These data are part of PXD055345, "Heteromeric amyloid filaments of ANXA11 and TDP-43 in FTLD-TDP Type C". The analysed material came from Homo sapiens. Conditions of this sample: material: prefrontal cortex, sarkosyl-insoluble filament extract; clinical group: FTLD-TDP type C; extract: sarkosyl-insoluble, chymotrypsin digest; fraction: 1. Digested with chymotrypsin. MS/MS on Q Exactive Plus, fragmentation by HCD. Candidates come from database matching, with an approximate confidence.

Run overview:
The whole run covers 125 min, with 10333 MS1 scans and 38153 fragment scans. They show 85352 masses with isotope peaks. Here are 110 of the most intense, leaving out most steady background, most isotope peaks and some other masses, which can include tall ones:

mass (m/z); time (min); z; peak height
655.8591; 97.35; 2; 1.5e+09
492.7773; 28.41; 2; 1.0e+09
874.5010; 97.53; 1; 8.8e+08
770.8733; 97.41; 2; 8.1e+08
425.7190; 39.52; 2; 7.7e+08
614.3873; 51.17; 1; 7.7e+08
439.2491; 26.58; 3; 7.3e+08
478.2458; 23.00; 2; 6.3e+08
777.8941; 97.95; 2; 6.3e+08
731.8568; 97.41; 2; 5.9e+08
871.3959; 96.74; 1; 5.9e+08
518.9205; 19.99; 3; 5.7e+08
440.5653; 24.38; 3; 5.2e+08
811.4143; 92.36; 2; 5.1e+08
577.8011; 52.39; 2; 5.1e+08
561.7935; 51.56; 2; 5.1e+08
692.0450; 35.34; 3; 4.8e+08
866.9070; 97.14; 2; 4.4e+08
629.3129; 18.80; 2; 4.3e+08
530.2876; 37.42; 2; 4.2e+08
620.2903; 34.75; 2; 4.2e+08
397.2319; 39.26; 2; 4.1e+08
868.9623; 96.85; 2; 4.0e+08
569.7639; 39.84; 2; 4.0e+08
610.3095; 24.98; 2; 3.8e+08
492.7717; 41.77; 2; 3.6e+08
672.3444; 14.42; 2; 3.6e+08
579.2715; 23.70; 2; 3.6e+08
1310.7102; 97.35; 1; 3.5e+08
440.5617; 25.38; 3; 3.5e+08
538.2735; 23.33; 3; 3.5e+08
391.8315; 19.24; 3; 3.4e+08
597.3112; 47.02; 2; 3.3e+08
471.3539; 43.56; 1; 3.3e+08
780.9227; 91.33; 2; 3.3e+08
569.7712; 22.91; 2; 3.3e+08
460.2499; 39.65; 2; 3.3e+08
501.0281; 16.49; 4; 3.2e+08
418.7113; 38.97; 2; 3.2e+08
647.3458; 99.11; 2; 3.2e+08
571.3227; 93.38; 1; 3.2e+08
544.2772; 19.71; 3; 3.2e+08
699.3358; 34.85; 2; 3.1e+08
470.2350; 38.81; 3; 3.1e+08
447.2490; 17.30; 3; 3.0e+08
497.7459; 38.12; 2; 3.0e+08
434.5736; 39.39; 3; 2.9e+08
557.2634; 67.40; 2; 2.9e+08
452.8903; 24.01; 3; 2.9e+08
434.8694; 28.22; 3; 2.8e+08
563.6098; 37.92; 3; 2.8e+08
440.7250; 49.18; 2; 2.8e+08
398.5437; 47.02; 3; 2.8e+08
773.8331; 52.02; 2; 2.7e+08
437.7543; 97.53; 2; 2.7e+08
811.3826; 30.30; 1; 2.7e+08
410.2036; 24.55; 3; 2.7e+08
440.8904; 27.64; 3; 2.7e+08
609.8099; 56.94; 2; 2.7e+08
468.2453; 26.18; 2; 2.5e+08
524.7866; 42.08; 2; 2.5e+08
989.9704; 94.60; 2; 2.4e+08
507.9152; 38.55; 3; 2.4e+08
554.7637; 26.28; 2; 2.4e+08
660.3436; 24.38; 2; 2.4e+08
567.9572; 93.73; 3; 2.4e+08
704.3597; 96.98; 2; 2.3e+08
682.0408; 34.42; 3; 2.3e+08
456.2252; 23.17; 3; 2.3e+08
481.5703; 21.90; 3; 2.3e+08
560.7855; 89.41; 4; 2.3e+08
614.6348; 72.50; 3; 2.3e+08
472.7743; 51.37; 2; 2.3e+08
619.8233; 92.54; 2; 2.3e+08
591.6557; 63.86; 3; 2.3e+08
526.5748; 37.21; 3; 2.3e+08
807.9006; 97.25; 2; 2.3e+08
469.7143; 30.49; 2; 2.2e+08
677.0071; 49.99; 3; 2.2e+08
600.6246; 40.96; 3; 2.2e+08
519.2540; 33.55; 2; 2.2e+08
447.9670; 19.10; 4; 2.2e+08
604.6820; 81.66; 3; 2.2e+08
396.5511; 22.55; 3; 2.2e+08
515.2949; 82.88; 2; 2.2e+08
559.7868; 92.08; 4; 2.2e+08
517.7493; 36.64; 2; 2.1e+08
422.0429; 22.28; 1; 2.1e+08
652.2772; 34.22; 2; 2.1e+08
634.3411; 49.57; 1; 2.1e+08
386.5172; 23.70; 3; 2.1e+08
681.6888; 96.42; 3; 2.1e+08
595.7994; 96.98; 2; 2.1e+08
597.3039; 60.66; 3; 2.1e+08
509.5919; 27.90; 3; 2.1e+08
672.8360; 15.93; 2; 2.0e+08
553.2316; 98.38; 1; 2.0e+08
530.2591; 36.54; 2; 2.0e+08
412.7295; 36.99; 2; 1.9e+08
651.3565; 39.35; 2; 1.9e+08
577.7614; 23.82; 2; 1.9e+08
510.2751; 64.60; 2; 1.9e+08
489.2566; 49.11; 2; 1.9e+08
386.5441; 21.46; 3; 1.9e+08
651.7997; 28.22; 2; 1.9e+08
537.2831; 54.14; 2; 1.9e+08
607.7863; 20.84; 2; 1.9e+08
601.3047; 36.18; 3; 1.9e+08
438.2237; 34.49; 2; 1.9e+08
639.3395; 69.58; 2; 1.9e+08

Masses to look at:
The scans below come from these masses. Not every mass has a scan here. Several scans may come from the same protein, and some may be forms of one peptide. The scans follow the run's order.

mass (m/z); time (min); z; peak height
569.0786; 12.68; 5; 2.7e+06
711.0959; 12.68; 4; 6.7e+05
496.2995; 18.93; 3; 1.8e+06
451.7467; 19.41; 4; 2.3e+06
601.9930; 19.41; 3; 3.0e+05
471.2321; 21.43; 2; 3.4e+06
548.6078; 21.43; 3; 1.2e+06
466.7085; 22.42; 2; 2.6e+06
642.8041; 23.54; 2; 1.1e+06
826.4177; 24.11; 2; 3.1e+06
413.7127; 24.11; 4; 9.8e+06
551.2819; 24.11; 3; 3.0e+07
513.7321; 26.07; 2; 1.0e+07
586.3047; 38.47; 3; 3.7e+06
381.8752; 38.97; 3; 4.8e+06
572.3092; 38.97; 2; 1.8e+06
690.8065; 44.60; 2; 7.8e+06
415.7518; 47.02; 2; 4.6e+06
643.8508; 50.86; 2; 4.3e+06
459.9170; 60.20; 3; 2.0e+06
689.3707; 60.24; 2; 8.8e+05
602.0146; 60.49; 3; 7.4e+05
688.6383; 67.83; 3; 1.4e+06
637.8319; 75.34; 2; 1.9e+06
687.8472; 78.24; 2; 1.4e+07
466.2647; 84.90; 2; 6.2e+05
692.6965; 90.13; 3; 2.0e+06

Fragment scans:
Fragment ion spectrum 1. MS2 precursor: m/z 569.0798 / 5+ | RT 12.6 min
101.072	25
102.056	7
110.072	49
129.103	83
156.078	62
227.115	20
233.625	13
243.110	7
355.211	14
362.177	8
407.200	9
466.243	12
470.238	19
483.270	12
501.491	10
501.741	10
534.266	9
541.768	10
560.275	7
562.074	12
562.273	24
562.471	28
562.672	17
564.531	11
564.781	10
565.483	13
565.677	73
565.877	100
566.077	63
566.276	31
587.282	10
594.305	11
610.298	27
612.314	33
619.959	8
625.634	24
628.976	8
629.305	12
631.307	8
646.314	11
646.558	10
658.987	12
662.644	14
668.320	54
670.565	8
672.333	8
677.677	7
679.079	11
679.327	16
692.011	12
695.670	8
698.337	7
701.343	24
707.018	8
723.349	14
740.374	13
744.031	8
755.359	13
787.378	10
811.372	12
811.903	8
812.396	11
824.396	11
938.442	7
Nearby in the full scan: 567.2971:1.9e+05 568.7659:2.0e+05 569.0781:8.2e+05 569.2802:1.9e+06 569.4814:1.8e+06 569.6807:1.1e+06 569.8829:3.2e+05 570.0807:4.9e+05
Explained peaks: y1 (156.078), y2 (227.115), y3 (355.211), y4 (483.270), y5 (612.314), y6 (740.374), y9++ (541.768), y10++ (610.298), y10+++ (407.200), y17+++ (677.677), y21+++ (824.396), b5 (587.282), b7 (811.372), b8++ (470.238), b9++ (534.266), b12++ (698.337), b13++ (755.359), b14++ (811.903), b16+++ (625.634), b17+++ (668.320), b18+++ (701.343), b19+++ (744.031), y4-NH3 (466.243), y4-NH3++ (233.625), y5-H2O (594.305), y6-NH3++ (362.177), precursor-H2O^5 (565.483), precursor-NH3^5 (565.677), internal NQ (243.110), Imm-Q (101.072), Imm-E (102.056), Imm-H (110.072), precursor-NH3^5 iso1 (565.877), precursor-NH3^5 iso2 (566.077), precursor-NH3^5 iso3 (566.276)
Top hit: KNQSESHKQAQENLHDQVQEQKAH
How sure: confident

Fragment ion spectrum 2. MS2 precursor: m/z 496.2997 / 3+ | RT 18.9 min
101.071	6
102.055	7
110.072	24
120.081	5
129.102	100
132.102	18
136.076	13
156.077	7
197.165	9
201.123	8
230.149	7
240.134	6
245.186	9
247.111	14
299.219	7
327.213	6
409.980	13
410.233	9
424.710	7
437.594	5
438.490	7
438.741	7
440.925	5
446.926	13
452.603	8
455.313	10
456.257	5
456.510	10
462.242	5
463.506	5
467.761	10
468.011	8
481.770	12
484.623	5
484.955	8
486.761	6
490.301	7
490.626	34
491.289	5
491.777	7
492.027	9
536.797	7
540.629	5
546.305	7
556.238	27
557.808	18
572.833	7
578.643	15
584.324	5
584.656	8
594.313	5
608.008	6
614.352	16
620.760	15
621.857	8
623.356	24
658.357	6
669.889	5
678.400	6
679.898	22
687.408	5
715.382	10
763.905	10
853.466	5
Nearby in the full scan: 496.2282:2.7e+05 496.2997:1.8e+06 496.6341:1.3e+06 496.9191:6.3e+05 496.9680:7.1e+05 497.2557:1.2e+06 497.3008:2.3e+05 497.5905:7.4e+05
Explained peaks: y1 (132.102), y2 (245.186), y9++ (572.833), y10++ (623.356), y11++ (679.898), b9++ (557.808), b10++ (621.857), b11++ (678.400), y10-H2O++ (614.352), b11-NH3++ (669.889), precursor-H2O+++ (490.301), precursor-NH3+++ (490.626), Imm-Q (101.071), Imm-E (102.055)
Top hit: KLTKQEEEKKIL
How sure: confident

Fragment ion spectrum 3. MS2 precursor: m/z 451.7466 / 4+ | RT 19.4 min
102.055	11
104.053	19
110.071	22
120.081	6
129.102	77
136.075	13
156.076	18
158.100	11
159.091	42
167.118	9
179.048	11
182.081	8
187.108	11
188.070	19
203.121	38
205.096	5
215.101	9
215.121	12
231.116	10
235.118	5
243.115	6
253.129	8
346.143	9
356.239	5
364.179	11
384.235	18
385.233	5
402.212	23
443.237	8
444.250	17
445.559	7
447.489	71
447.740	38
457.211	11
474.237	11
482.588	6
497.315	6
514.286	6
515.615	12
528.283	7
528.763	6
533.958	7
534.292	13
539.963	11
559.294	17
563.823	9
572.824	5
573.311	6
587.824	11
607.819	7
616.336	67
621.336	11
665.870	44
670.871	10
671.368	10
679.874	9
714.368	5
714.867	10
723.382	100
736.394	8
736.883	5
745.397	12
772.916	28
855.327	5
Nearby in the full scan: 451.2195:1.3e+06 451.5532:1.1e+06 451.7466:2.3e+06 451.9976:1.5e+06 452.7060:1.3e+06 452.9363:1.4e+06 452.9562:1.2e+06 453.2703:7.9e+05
Explained peaks: y1 (205.096), y9++ (587.824), y10++ (616.336), y11++ (665.870), y11+++ (444.250), y12++ (723.382), y12+++ (482.588), y13++ (772.916), y13+++ (515.615), y14+++ (559.294), b4 (474.237), b5 (573.311), b13++ (736.394), b14+++ (533.958), y10-NH3++ (607.819), y12-H2O++ (714.368), y12-NH3++ (714.867), b2-NH3 (243.115), b4-NH3 (457.211), precursor-NH3++++ (447.489), internal VD-CO (187.108), internal MV-CO (203.121), internal VD (215.101), internal MV (231.116), internal MVD (346.143), Imm-E (102.055), Imm-M (104.053), Imm-W (159.091), precursor-NH3++++ iso1 (447.740), b14+++ iso1 (534.292)
Top hit: KMVDVGGQRSERKKW
How sure: confident

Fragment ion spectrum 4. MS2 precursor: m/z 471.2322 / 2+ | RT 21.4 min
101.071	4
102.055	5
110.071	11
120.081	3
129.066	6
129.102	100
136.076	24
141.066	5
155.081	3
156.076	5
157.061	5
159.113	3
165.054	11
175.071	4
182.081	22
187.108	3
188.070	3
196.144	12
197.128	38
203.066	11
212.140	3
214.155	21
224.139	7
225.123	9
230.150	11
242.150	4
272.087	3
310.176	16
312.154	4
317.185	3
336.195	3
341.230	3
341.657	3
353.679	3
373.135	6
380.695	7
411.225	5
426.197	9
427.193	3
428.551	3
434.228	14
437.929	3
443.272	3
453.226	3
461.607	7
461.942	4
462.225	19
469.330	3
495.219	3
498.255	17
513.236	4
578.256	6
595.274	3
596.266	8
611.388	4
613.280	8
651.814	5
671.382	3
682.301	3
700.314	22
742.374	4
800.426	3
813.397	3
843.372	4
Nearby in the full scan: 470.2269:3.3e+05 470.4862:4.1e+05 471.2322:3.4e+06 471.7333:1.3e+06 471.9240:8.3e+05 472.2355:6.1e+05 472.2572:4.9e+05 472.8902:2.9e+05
Explained peaks: y1 (182.081), y2 (310.176), y3 (411.225), y4 (498.255), y5 (613.280), y6 (700.314), y7 (813.397), b2 (242.150), b7++ (380.695), y5-H2O (595.274), y6-H2O (682.301), y6-H2O++ (341.657), b2-H2O (224.139), b2-NH3 (225.123), b3-NH3 (312.154), b4-H2O (426.197), b7-H2O (742.374), a1 (101.071), a2 (214.155), precursor-H2O++ (462.225), internal SD-CO (175.071), internal SD (203.066), internal TK-H2O (212.140), internal TK (230.150), Imm-Y (136.076)
Top hit: QLSDSTKY
How sure: confident

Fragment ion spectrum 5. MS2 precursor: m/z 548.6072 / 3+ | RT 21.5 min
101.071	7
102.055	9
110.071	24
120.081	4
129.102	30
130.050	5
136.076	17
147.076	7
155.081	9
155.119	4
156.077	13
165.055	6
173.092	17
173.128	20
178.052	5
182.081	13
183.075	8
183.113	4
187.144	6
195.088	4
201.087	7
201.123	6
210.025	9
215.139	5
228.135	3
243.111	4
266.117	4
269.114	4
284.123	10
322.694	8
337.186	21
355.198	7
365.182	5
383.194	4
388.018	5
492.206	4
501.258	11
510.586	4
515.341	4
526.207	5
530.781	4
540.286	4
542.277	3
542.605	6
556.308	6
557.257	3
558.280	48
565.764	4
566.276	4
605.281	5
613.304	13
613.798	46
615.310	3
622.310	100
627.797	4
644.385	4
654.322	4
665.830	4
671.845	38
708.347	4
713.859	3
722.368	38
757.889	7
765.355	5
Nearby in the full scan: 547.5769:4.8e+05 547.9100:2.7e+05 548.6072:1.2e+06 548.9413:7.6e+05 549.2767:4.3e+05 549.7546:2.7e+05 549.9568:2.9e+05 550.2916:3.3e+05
Explained peaks: y4 (515.341), y5 (644.385), y5++ (322.694), y8++ (501.258), y9++ (558.280), y10++ (622.310), y11++ (671.845), y12++ (722.368), y13++ (757.889), b2 (201.087), y10-H2O++ (613.304), y10-NH3++ (613.798), y12-NH3++ (713.859), b2-H2O (183.075), b3-H2O (284.123), b4-H2O (383.194), a1 (102.055), a2 (173.092), precursor-H2O+++ (542.605), internal TV-CO (173.128), internal TV-H2O (183.113), internal TV (201.123), internal VQ (228.135), internal QN (243.111), Imm-Q (101.071)
Top hit: EATVQNNQDERRAL
How sure: confident

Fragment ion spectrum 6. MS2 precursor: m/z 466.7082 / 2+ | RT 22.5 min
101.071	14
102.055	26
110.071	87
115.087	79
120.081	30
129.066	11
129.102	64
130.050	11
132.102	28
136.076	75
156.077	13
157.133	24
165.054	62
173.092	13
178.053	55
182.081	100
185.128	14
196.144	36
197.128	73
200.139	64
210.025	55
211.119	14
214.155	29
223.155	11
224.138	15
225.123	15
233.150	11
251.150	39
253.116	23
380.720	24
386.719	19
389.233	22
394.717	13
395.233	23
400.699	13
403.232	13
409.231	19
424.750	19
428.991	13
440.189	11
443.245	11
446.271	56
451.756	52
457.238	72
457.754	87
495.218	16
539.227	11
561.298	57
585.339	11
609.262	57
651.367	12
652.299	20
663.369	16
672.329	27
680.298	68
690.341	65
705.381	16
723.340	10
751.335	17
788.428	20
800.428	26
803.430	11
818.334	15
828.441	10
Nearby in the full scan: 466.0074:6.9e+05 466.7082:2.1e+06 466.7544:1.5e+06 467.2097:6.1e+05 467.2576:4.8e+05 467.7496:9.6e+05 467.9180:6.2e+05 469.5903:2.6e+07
Explained peaks: y1 (182.081), y2 (253.116), b2 (251.150), b4 (495.218), b5 (609.262), b6 (680.298), b7 (751.335), a2 (223.155), a6 (652.299), a7 (723.340), Imm-E (102.055), Imm-H (110.071), Imm-Y (136.076)
Top hit: HLEDNAAY
How sure: confident

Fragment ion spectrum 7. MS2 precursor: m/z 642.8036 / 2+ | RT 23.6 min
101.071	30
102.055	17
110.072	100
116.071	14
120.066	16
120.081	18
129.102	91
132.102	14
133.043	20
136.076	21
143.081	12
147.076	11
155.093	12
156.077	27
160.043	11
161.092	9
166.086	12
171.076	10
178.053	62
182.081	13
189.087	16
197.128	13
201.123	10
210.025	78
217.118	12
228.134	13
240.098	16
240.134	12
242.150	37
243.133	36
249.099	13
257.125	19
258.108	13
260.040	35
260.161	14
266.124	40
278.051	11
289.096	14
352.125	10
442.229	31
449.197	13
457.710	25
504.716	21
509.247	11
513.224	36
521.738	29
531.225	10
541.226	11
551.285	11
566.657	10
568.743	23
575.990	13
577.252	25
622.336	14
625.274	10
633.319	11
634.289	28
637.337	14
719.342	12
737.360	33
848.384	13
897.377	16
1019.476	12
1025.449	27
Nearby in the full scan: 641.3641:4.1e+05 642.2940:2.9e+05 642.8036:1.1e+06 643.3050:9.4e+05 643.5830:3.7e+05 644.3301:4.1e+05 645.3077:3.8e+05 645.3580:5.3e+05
Explained peaks: y1 (132.102), y2 (260.161), y8 (1019.476), b2 (266.124), b4 (509.247), b5 (622.336), b6 (737.360), b7 (897.377), b7++ (449.197), b8 (1025.449), b8++ (513.224), b9++ (577.252), y2-H2O (242.150), y2-NH3 (243.133), y4-NH3 (531.225), b2-NH3 (249.099), b6-H2O (719.342), b8-NH3++ (504.716), b9-NH3++ (568.743), precursor-NH3++ (634.289), Imm-Q (101.071), Imm-H (110.072), Imm-C(cam) (133.043)
Top hit: HQKDLDC[Carbamidomethyl]QQL
How sure: confident

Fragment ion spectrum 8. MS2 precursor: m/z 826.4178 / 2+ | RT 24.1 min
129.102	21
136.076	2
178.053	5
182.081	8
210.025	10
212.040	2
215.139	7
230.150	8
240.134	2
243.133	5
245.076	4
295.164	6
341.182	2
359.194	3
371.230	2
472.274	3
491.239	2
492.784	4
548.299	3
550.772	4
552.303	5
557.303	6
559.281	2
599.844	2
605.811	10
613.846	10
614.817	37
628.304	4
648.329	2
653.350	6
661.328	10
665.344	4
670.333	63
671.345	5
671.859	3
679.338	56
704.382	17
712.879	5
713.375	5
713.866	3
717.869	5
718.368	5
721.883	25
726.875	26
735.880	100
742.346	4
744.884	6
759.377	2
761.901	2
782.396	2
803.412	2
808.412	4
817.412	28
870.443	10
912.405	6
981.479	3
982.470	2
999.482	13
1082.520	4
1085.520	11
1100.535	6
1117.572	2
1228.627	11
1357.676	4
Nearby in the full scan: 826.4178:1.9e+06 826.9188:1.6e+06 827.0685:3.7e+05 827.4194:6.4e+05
Explained peaks: y1 (182.081), y2 (295.164), y4 (552.303), y5 (653.350), y6 (782.396), y11++ (704.382), y12++ (761.901), b2 (245.076), b5 (628.304), b6 (742.346), b7 (870.443), b8 (999.482), b9 (1100.535), b9++ (550.772), b10 (1228.627), b10++ (614.817), b11 (1357.676), b11++ (679.338), b12++ (735.880), b8-H2O (981.479), b8-H2O++ (491.239), b9-H2O (1082.520), b10-H2O++ (605.811), b11-H2O++ (670.333), b12-H2O++ (726.875), precursor-H2O++ (817.412), internal EI-CO (215.139), internal TK (230.150), internal EI (243.133), internal KET-H2O (341.182), internal KET (359.194), internal KEI (371.230), internal TKEI (472.274), Imm-Y (136.076)
Top hit: EDLNRNKETKEIY
How sure: confident

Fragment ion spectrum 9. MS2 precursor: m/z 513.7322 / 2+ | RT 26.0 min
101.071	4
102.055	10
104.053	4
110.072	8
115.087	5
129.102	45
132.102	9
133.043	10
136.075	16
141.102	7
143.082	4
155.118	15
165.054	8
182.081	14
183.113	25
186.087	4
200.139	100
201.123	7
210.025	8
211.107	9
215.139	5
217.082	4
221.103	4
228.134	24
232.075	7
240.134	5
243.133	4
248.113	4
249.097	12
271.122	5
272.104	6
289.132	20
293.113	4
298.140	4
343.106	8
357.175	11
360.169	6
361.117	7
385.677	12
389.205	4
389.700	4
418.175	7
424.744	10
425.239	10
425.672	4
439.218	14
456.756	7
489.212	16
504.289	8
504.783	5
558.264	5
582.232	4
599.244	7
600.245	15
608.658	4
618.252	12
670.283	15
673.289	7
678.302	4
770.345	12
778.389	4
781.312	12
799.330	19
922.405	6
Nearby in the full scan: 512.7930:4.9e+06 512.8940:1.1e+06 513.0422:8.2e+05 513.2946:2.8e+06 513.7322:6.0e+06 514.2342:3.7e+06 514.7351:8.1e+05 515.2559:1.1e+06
Explained peaks: y1 (182.081), y3 (439.218), y4 (599.244), y5 (670.283), y6 (799.330), b2 (228.134), b3 (357.175), y2-H2O (293.113), y6-H2O (781.312), b2-NH3 (211.107), a2 (200.139), internal EAC[Carbamidomethyl]-H2O (343.106), internal AC[Carbamidomethyl]K (360.169), internal EAC[Carbamidomethyl] (361.117), internal C[Carbamidomethyl]KE (418.175), internal EAC[Carbamidomethyl]K (489.212), Imm-E (102.055), Imm-C(cam) (133.043), Imm-Y (136.075)
Top hit: NLEAC[Carbamidomethyl]KEY
How sure: confident

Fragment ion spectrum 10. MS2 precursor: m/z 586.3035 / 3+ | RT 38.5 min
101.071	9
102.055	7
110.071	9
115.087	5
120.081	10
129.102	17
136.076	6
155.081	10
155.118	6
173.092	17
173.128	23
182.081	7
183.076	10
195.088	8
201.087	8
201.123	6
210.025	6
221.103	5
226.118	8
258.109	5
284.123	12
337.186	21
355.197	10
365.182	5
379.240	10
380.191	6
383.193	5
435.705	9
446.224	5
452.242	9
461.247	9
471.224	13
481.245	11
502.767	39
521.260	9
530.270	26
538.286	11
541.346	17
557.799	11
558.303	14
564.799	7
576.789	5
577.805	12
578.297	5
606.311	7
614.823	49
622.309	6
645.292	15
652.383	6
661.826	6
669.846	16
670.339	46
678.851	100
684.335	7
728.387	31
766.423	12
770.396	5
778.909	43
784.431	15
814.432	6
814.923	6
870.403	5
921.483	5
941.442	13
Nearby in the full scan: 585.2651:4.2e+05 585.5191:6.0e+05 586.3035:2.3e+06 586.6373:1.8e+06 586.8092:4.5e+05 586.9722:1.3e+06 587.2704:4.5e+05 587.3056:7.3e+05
Compared with scan 5, this peptide measures about 113.09 Da heavier. Recurring here: that scan's b2. Moved by the same mass, divided by the ion's charge: scan 5's y5++ to 379.240 (y6++ here), y8++ to 557.799 (y9++ here), y9++ to 614.823 (y10++ here), y10++ to 678.851 (y11++ here), y11++ to 728.387 (y12++ here).
Explained peaks: y6++ (379.240), y9++ (557.799), y10++ (614.823), y11++ (678.851), y12++ (728.387), y13++ (778.909), y14++ (814.432), b2 (201.087), y10-NH3++ (606.311), y11-H2O++ (669.846), y11-NH3++ (670.339), y13-NH3++ (770.396), b2-H2O (183.076), b3-H2O (284.123), b4-H2O (383.193), a1 (102.055), a2 (173.092), internal TV-CO (173.128), internal TV (201.123), Imm-Q (101.071), y9++ iso1 (558.303)
Top hit: EATVQNNQDERRALL
How sure: confident

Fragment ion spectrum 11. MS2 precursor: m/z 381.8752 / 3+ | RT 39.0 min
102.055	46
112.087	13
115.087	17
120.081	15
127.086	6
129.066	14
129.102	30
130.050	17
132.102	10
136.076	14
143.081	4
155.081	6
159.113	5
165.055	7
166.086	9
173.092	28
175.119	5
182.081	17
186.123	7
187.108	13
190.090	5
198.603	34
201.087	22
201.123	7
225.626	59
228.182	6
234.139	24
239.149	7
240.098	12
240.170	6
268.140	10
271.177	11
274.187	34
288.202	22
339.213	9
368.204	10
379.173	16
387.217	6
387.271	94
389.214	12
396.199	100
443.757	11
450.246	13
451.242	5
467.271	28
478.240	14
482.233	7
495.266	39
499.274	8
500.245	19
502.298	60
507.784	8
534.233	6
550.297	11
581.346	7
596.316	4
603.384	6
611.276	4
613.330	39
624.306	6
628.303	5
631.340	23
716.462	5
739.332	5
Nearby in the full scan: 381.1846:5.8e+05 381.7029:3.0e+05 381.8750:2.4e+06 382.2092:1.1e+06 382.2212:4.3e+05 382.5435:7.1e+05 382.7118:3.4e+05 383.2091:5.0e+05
Explained peaks: y1 (132.102), y2 (288.202), y3 (387.271), y4 (502.298), y5 (631.340), y7++ (443.757), y8++ (507.784), b6++ (379.173), y2-NH3 (271.177), y5-H2O (613.330), y8-NH3++ (499.274), b2-H2O (240.098), b3-H2O (396.199), b3-H2O++ (198.603), b4-H2O (495.266), b5-H2O (624.306), b6-H2O (739.332), a1 (102.055), internal RVED (500.245), Imm-R-NH3 (112.087)
Top hit: EQRVEDVRL
How sure: confident

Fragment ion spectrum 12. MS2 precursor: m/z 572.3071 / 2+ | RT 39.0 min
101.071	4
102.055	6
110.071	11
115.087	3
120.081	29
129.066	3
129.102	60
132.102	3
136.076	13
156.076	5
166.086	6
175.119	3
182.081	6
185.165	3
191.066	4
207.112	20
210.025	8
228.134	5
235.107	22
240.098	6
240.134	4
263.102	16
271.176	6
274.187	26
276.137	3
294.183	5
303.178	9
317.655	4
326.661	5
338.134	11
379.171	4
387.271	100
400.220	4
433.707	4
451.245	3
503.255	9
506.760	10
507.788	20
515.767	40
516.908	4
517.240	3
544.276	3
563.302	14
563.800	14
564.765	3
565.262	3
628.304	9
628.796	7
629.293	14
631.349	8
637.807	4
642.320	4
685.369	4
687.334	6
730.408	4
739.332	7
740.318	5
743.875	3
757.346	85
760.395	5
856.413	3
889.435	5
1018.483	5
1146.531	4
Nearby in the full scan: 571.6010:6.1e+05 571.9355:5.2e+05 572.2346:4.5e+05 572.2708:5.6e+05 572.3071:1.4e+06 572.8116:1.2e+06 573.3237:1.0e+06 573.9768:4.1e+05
Same neutral mass as scan 11, at another charge and at about the same time. Recurring here: scan 11's b6++, y1, y3, y5 and y8++.
Explained peaks: y1 (132.102), y3 (387.271), y5 (631.349), y6 (730.408), y8++ (507.788), b5 (642.320), b6 (757.346), b6++ (379.171), b7 (856.413), b8++ (506.760), y2-NH3 (271.176), b2-H2O (240.098), b6-H2O (739.332), b6-NH3 (740.318), a1 (102.055), precursor-H2O++ (563.302), precursor-NH3++ (563.800), Imm-Q (101.071)
Top hit: EQRVEDVRL
How sure: confident

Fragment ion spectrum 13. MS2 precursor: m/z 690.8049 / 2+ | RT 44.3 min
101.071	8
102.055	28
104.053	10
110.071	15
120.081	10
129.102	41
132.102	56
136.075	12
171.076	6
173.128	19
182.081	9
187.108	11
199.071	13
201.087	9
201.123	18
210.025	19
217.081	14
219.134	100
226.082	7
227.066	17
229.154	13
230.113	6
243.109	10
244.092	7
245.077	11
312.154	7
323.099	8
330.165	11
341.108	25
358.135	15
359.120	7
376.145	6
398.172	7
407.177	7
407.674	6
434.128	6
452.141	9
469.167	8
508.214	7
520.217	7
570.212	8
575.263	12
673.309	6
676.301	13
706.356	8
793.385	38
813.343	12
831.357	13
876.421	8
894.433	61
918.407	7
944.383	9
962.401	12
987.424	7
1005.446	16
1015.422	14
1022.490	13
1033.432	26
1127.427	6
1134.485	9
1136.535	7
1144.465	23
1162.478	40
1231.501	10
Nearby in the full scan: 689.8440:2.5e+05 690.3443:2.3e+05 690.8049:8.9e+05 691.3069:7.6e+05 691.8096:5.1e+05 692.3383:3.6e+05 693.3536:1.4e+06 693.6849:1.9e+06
Explained peaks: y1 (132.102), y2 (219.134), y6 (706.356), y7 (793.385), y8 (894.433), y9 (1022.490), y10 (1136.535), b2 (245.077), b3 (359.120), b7 (831.357), b8 (962.401), b9 (1033.432), b10 (1162.478), y2-H2O (201.123), y3-H2O (330.165), y8-H2O (876.421), b2-H2O (227.066), b3-H2O (341.108), b4-H2O (469.167), b5-H2O (570.212), b7-H2O (813.343), b7-H2O++ (407.177), b7-NH3++ (407.674), b8-H2O (944.383), b9-H2O (1015.422), b9-H2O++ (508.214), b10-H2O (1144.465), b11-H2O (1231.501), a1 (102.055), a2 (217.081), a9 (1005.446), a10 (1134.485), internal AE (201.087), internal QT (230.113), internal NQ (243.109), internal DNQ (358.135), Imm-Q (101.071), Imm-M (104.053)
Top hit: EDNQTSRMAESL
How sure: confident

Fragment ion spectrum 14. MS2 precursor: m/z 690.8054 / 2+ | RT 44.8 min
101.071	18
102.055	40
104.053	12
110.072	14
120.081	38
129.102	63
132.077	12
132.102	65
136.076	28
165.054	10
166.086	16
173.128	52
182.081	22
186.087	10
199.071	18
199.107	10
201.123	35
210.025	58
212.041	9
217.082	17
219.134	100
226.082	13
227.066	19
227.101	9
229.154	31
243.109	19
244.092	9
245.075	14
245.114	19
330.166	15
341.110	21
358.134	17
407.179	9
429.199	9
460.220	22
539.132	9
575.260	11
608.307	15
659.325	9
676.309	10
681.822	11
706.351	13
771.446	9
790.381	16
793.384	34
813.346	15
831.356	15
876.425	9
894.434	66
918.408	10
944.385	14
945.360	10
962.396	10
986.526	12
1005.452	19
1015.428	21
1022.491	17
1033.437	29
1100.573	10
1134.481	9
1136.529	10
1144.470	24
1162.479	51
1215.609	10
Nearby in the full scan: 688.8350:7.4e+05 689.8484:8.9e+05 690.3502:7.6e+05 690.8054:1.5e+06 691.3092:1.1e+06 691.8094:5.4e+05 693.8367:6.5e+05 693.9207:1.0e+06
Same precursor as scan 13. Recurring here: scan 13's b10, y1, y2, y6, y7, y8, y9 and y10.
Explained peaks: y1 (132.102), y2 (219.134), y6 (706.351), y7 (793.384), y8 (894.434), y9 (1022.491), y10 (1136.529), b2 (245.075), b7 (831.356), b8 (962.396), b9 (1033.437), b10 (1162.479), y2-H2O (201.123), y3-H2O (330.166), y8-H2O (876.425), y9-NH3 (1005.452), b2-H2O (227.066), b3-H2O (341.110), b7-H2O (813.346), b7-H2O++ (407.179), b8-H2O (944.385), b8-NH3 (945.360), b9-H2O (1015.428), b10-H2O (1144.470), a1 (102.055), a2 (217.082), a10 (1134.481), internal NQ (243.109), internal DNQ (358.134), Imm-Q (101.071), Imm-M (104.053)
Top hit: EDNQTSRMAESL
How sure: confident

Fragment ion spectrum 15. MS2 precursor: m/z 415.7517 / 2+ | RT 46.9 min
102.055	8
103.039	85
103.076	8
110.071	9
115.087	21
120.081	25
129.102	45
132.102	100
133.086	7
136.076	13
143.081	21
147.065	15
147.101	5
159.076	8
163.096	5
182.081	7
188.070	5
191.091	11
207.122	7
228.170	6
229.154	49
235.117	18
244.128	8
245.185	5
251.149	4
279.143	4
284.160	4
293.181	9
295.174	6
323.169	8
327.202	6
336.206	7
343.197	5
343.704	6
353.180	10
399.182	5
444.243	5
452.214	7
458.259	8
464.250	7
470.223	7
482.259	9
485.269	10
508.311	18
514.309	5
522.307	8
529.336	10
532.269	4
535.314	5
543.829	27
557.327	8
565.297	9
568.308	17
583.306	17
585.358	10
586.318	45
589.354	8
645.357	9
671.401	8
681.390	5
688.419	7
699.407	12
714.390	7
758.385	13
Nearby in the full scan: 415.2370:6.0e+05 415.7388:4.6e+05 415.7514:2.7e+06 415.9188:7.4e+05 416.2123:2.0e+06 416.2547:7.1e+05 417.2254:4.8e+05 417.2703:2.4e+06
Explained peaks: y1 (132.102), y2 (245.185), y5 (589.354), y6 (688.419), b2 (143.081), b5 (485.269), b6 (586.318), b7 (699.407), y6-NH3 (671.401), b6-H2O (568.308), b7-H2O (681.390), a2 (115.087), internal VKD (343.197), internal VKDT (444.243), internal KDTI (458.259)
Top hit: AAVKDTIL
How sure: confident

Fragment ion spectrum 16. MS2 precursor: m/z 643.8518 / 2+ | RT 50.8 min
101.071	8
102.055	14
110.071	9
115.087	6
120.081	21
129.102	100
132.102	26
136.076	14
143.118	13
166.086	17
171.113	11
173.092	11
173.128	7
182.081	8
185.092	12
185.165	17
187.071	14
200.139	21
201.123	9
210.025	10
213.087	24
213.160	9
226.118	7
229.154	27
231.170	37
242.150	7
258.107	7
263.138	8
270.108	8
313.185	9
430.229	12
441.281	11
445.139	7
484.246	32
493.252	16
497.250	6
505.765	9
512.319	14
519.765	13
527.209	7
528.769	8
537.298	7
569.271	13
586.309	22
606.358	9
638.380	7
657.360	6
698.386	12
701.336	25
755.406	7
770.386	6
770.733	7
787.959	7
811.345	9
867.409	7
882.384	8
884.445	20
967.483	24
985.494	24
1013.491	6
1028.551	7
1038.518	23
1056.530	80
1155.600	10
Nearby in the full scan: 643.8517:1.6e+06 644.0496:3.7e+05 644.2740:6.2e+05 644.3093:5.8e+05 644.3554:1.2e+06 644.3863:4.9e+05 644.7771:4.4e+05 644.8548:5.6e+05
Explained peaks: y1 (132.102), y2 (231.170), b2 (200.139), b4 (441.281), b5 (512.319), b7 (698.386), b8 (755.406), b9 (884.445), b10 (985.494), b10++ (493.252), b11 (1056.530), b11++ (528.769), b12 (1155.600), y2-H2O (213.160), b10-H2O (967.483), b10-H2O++ (484.246), b11-H2O (1038.518), b11-H2O++ (519.765), internal AGE (258.107), internal IQA (313.185), Imm-Q (101.071), Imm-E (102.055)
Top hit: AKIQAGEGETAVL
How sure: confident

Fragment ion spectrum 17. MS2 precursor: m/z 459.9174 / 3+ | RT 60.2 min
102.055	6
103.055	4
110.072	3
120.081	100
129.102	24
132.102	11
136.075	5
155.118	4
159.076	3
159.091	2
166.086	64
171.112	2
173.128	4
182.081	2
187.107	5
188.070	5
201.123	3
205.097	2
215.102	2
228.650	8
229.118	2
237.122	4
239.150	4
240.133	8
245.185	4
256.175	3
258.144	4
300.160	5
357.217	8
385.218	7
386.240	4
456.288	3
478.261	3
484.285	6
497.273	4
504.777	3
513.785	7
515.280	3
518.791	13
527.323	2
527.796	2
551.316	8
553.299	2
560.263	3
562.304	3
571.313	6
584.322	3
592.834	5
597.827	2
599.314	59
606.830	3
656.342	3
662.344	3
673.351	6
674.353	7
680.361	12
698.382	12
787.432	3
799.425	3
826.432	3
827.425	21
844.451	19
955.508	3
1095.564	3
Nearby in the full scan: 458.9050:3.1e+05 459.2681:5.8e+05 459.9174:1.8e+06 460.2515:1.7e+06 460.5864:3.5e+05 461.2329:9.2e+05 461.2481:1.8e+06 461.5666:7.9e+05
Explained peaks: y1 (166.086), y2 (237.122), y5 (551.316), y6 (680.361), y9++ (497.273), b2 (256.175), b3 (385.218), b4 (484.285), b5 (599.314), b5++ (300.160), b6 (698.382), b7 (827.425), b8 (955.508), b8++ (478.261), b9++ (527.796), b10++ (571.313), b11++ (606.830), y6-H2O (662.344), b2-NH3 (239.150), b2-NH3++ (120.081), b9-H2O++ (518.791), b10-H2O++ (562.304), b11-H2O++ (597.827), a4 (456.288), a7 (799.425), internal SA (159.076), internal VS (187.107), internal EV-CO (201.123), internal VD (215.102), internal EV (229.118), internal EK-H2O (240.133), internal EK (258.144), internal KVSA (386.240), Imm-E (102.055)
Top hit: VREVDVEKVSAF
How sure: confident

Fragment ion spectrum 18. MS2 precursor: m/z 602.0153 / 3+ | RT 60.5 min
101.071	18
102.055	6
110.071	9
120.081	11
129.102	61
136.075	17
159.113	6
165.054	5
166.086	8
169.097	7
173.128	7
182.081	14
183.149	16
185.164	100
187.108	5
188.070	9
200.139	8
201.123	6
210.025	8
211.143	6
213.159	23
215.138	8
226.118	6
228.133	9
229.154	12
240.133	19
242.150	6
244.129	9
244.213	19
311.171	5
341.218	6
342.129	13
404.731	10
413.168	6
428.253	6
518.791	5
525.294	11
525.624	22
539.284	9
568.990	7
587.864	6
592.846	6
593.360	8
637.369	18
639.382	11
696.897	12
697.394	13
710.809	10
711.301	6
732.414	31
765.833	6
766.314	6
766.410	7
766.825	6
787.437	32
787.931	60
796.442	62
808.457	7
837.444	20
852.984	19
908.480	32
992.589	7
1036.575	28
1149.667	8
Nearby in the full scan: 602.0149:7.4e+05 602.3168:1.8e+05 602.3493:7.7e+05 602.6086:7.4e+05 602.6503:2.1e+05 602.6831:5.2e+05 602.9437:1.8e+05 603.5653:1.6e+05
Explained peaks: y1 (182.081), y5 (637.369), y6 (766.410), y7 (837.444), y8 (908.480), y9 (1036.575), y9++ (518.791), y10 (1149.667), y11++ (639.382), y12++ (696.897), y13++ (732.414), y14++ (796.442), y15++ (852.984), y15+++ (568.990), b2 (213.159), b3 (341.218), y14-H2O++ (787.437), y14-NH3++ (787.931), a2 (185.164), internal SV-CO (159.113), internal SV-H2O (169.097), internal SV (187.108), internal KA (200.139), internal IQ (242.150), internal DK (244.129), internal ADKI (428.253), Imm-Q (101.071), Imm-E (102.055), Imm-Y (136.075), y12++ iso1 (697.394)
Top hit: VIQADKIKAAEIRSVY
How sure: confident

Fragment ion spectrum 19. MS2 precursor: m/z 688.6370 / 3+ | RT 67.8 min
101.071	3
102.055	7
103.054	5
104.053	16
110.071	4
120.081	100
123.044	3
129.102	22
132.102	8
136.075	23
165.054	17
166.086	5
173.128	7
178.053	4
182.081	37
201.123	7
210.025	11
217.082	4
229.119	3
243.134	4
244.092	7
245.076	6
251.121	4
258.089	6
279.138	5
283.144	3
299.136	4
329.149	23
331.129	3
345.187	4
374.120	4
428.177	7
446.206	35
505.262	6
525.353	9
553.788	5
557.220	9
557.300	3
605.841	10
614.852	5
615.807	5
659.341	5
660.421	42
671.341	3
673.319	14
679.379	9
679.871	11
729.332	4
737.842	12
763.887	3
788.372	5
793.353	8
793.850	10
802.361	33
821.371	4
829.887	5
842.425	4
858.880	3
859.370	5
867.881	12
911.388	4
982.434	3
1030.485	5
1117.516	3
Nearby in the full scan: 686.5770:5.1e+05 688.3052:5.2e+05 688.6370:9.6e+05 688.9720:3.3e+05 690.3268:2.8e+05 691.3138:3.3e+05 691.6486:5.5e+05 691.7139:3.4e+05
Explained peaks: y1 (182.081), y2 (329.149), b3 (345.187), b6 (659.341), b9 (1030.485), b10 (1117.516), b11++ (615.807), b12++ (673.319), b13++ (737.842), b14++ (802.361), b15++ (867.881), b13-NH3++ (729.332), b14-H2O++ (793.353), b14-NH3++ (793.850), b15-H2O++ (858.880), b15-NH3++ (859.370), internal SL-CO (173.128), internal SL (201.123), internal ES (217.082), internal LD (229.119), internal DQ (244.092), internal DE (245.076), internal DEE (374.120), Imm-Q (101.071), Imm-E (102.055), Imm-M (104.053), Imm-F (120.081), Imm-Y (136.075)
Top hit: STRAKDQNESLDEEMFY as its M+1 isotope
How sure: confident

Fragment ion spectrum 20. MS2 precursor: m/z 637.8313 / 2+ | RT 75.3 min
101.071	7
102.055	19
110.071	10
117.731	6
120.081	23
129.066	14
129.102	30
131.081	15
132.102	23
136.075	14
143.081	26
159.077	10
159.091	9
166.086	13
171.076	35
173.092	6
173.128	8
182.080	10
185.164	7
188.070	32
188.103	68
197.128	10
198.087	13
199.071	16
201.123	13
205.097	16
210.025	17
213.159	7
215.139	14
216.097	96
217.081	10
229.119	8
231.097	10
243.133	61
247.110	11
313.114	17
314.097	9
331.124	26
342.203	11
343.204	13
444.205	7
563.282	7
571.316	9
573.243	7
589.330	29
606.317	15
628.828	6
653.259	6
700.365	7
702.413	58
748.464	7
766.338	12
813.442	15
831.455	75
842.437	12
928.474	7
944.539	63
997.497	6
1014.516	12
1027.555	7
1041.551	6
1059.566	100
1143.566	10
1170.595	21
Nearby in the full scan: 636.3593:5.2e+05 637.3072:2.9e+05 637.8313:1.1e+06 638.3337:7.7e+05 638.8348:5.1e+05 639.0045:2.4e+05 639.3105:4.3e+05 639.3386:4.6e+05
Explained peaks: y1 (132.102), y5 (589.330), y6 (702.413), y7 (831.455), y8 (944.539), y9 (1059.566), b2 (216.097), b3 (331.124), b4 (444.205), b7 (842.437), b9 (1014.516), b10 (1143.566), y2-H2O (243.133), y5-H2O (571.316), y7-H2O (813.442), y9-H2O (1041.551), b2-H2O (198.087), b2-NH3 (199.071), b3-H2O (313.114), b3-NH3 (314.097), b9-NH3 (997.497), b10-H2O++ (563.282), a2 (188.103), precursor-H2O++ (628.828), internal AT (173.092), internal DL-CO (201.123), internal TD (217.081), internal DL (229.119), internal TE (231.097), Imm-E (102.055)
Top hit: NTDLELRATEL
How sure: confident

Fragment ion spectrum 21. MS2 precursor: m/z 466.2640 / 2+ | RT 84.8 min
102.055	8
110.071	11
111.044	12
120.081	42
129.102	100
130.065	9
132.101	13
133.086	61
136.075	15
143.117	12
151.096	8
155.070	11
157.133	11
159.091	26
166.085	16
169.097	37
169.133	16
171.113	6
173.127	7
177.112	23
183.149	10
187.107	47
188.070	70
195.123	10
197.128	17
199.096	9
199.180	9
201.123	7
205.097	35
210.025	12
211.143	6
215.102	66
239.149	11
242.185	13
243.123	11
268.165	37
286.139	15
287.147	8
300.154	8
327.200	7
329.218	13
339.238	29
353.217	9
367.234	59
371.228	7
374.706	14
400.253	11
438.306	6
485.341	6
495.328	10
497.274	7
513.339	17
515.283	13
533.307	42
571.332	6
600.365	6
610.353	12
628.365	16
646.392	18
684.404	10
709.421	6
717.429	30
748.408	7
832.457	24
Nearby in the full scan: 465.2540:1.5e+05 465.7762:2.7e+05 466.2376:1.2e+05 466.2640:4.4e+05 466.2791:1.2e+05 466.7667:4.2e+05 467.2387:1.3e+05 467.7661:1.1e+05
Explained peaks: y1 (205.097), y4 (533.307), y5 (646.392), y6 (717.429), y7 (832.457), b2 (215.102), b3 (286.139), b7-H2O (709.421), a2 (187.107), internal DAI (300.154), internal IKS (329.218), internal AIKS (400.253), Imm-W (159.091)
Top hit: VDAIKSLW
How sure: confident

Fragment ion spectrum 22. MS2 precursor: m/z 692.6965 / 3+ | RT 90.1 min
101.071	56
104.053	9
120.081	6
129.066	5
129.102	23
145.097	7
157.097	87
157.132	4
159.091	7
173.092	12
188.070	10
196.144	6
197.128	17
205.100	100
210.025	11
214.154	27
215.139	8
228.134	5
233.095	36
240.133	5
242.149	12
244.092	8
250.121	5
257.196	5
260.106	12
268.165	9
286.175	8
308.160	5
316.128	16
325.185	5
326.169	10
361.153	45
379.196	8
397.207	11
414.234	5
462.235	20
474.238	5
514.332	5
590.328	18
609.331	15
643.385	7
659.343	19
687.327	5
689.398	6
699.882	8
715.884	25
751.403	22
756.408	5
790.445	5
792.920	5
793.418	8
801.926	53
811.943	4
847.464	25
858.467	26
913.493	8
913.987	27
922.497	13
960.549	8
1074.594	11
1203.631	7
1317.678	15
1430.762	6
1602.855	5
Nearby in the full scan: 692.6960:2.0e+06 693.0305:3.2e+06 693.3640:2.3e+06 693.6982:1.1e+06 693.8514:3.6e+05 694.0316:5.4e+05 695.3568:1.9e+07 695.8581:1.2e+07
Explained peaks: y1 (205.100), y3 (462.235), y4 (590.328), y5 (689.398), y6 (790.445), y7 (847.464), y8 (960.549), y9 (1074.594), y10 (1203.631), y11 (1317.678), y11++ (659.343), y12 (1430.762), y12++ (715.884), y13++ (751.403), y14 (1602.855), y14++ (801.926), y15++ (858.467), y16++ (922.497), b2 (233.095), b3 (361.153), b4 (474.238), y2-H2O (316.128), y14-H2O++ (792.920), y14-NH3++ (793.418), y16-H2O++ (913.493), y16-NH3++ (913.987), internal TA-CO (145.097), internal TA (173.092), internal IT-H2O (197.128), internal QI-CO (214.154), internal IT (215.139), internal LN (228.134), internal QI (242.149), internal NE (244.092), internal KK (257.196), internal MQ (260.106), internal ITA-H2O (268.165), internal ITA (286.175), internal QITA (414.234), Imm-Q (101.071), Imm-M (104.053), Imm-W (159.091)
Top hit: TMQITALNENLGTVKKEW
How sure: confident

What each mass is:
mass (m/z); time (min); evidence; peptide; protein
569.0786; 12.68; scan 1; KNQSESHKQAQENLHDQVQEQKAH; EEA1
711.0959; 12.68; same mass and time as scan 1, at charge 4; KNQSESHKQAQENLHDQVQEQKAH; EEA1
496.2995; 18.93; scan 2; KLTKQEEEKKIL; EEA1
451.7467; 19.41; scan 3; KMVDVGGQRSERKKW; GNAZ
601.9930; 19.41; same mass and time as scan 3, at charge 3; KMVDVGGQRSERKKW; GNAZ
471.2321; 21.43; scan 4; QLSDSTKY; GNAQ
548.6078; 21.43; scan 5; EATVQNNQDERRAL; EEA1
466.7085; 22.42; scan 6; HLEDNAAY; GNAZ
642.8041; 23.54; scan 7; HQKDLDC[Carbamidomethyl]QQL; EEA1
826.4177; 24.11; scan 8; EDLNRNKETKEIY; GNAZ
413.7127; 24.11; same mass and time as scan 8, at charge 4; EDLNRNKETKEIY; GNAZ
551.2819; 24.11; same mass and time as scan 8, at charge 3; EDLNRNKETKEIY; GNAZ
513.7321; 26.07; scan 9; NLEAC[Carbamidomethyl]KEY; GNAZ
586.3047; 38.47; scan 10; EATVQNNQDERRALL; EEA1
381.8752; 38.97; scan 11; EQRVEDVRL; MAP1LC3B2 (or a close relative)
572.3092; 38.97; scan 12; EQRVEDVRL; MAP1LC3B2 (or a close relative)
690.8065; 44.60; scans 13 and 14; EDNQTSRMAESL; GNAZ
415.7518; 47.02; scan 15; AAVKDTIL; GNAQ (or a close relative)
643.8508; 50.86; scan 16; AKIQAGEGETAVL; EEA1
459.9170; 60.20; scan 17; VREVDVEKVSAF; GNAQ
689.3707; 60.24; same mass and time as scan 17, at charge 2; VREVDVEKVSAF; GNAQ
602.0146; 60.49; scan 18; VIQADKIKAAEIRSVY; JAKMIP3
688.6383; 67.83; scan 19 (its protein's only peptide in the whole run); STRAKDQNESLDEEMFY as its M+1 isotope; FERMT2 (rests on one peptide)
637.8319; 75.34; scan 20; NTDLELRATEL; EEA1
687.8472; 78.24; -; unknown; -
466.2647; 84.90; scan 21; VDAIKSLW; GNAQ
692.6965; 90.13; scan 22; TMQITALNENLGTVKKEW; EEA1

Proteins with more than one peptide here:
- Scans 1, 2, 5, 7, 10, 16, 20 and 22: 8 peptides of Early endosome antigen 1 (EEA1, Q15075). These scans cover residues 340-349, 551-563, 585-608, 760-770, 801-812, 1240-1257 and 1282-1296 of its 1411 residues.
- Scans 3, 6, 8, 9, 13 and 14: 5 peptides of Guanine nucleotide-binding protein G(z) subunit alpha (GNAZ, P19086). These scans cover residues 62-69, 148-155, 198-212, 237-248 and 309-321 of its 355 residues.
- Scans 4, 15, 17 and 21: 4 peptides of Guanine nucleotide-binding protein G(q) subunit alpha (GNAQ, P50148). These scans cover residues 113-124, 129-136, 152-159 and 342-349 of its 359 residues. 1 of the peptides could also come from a close relative.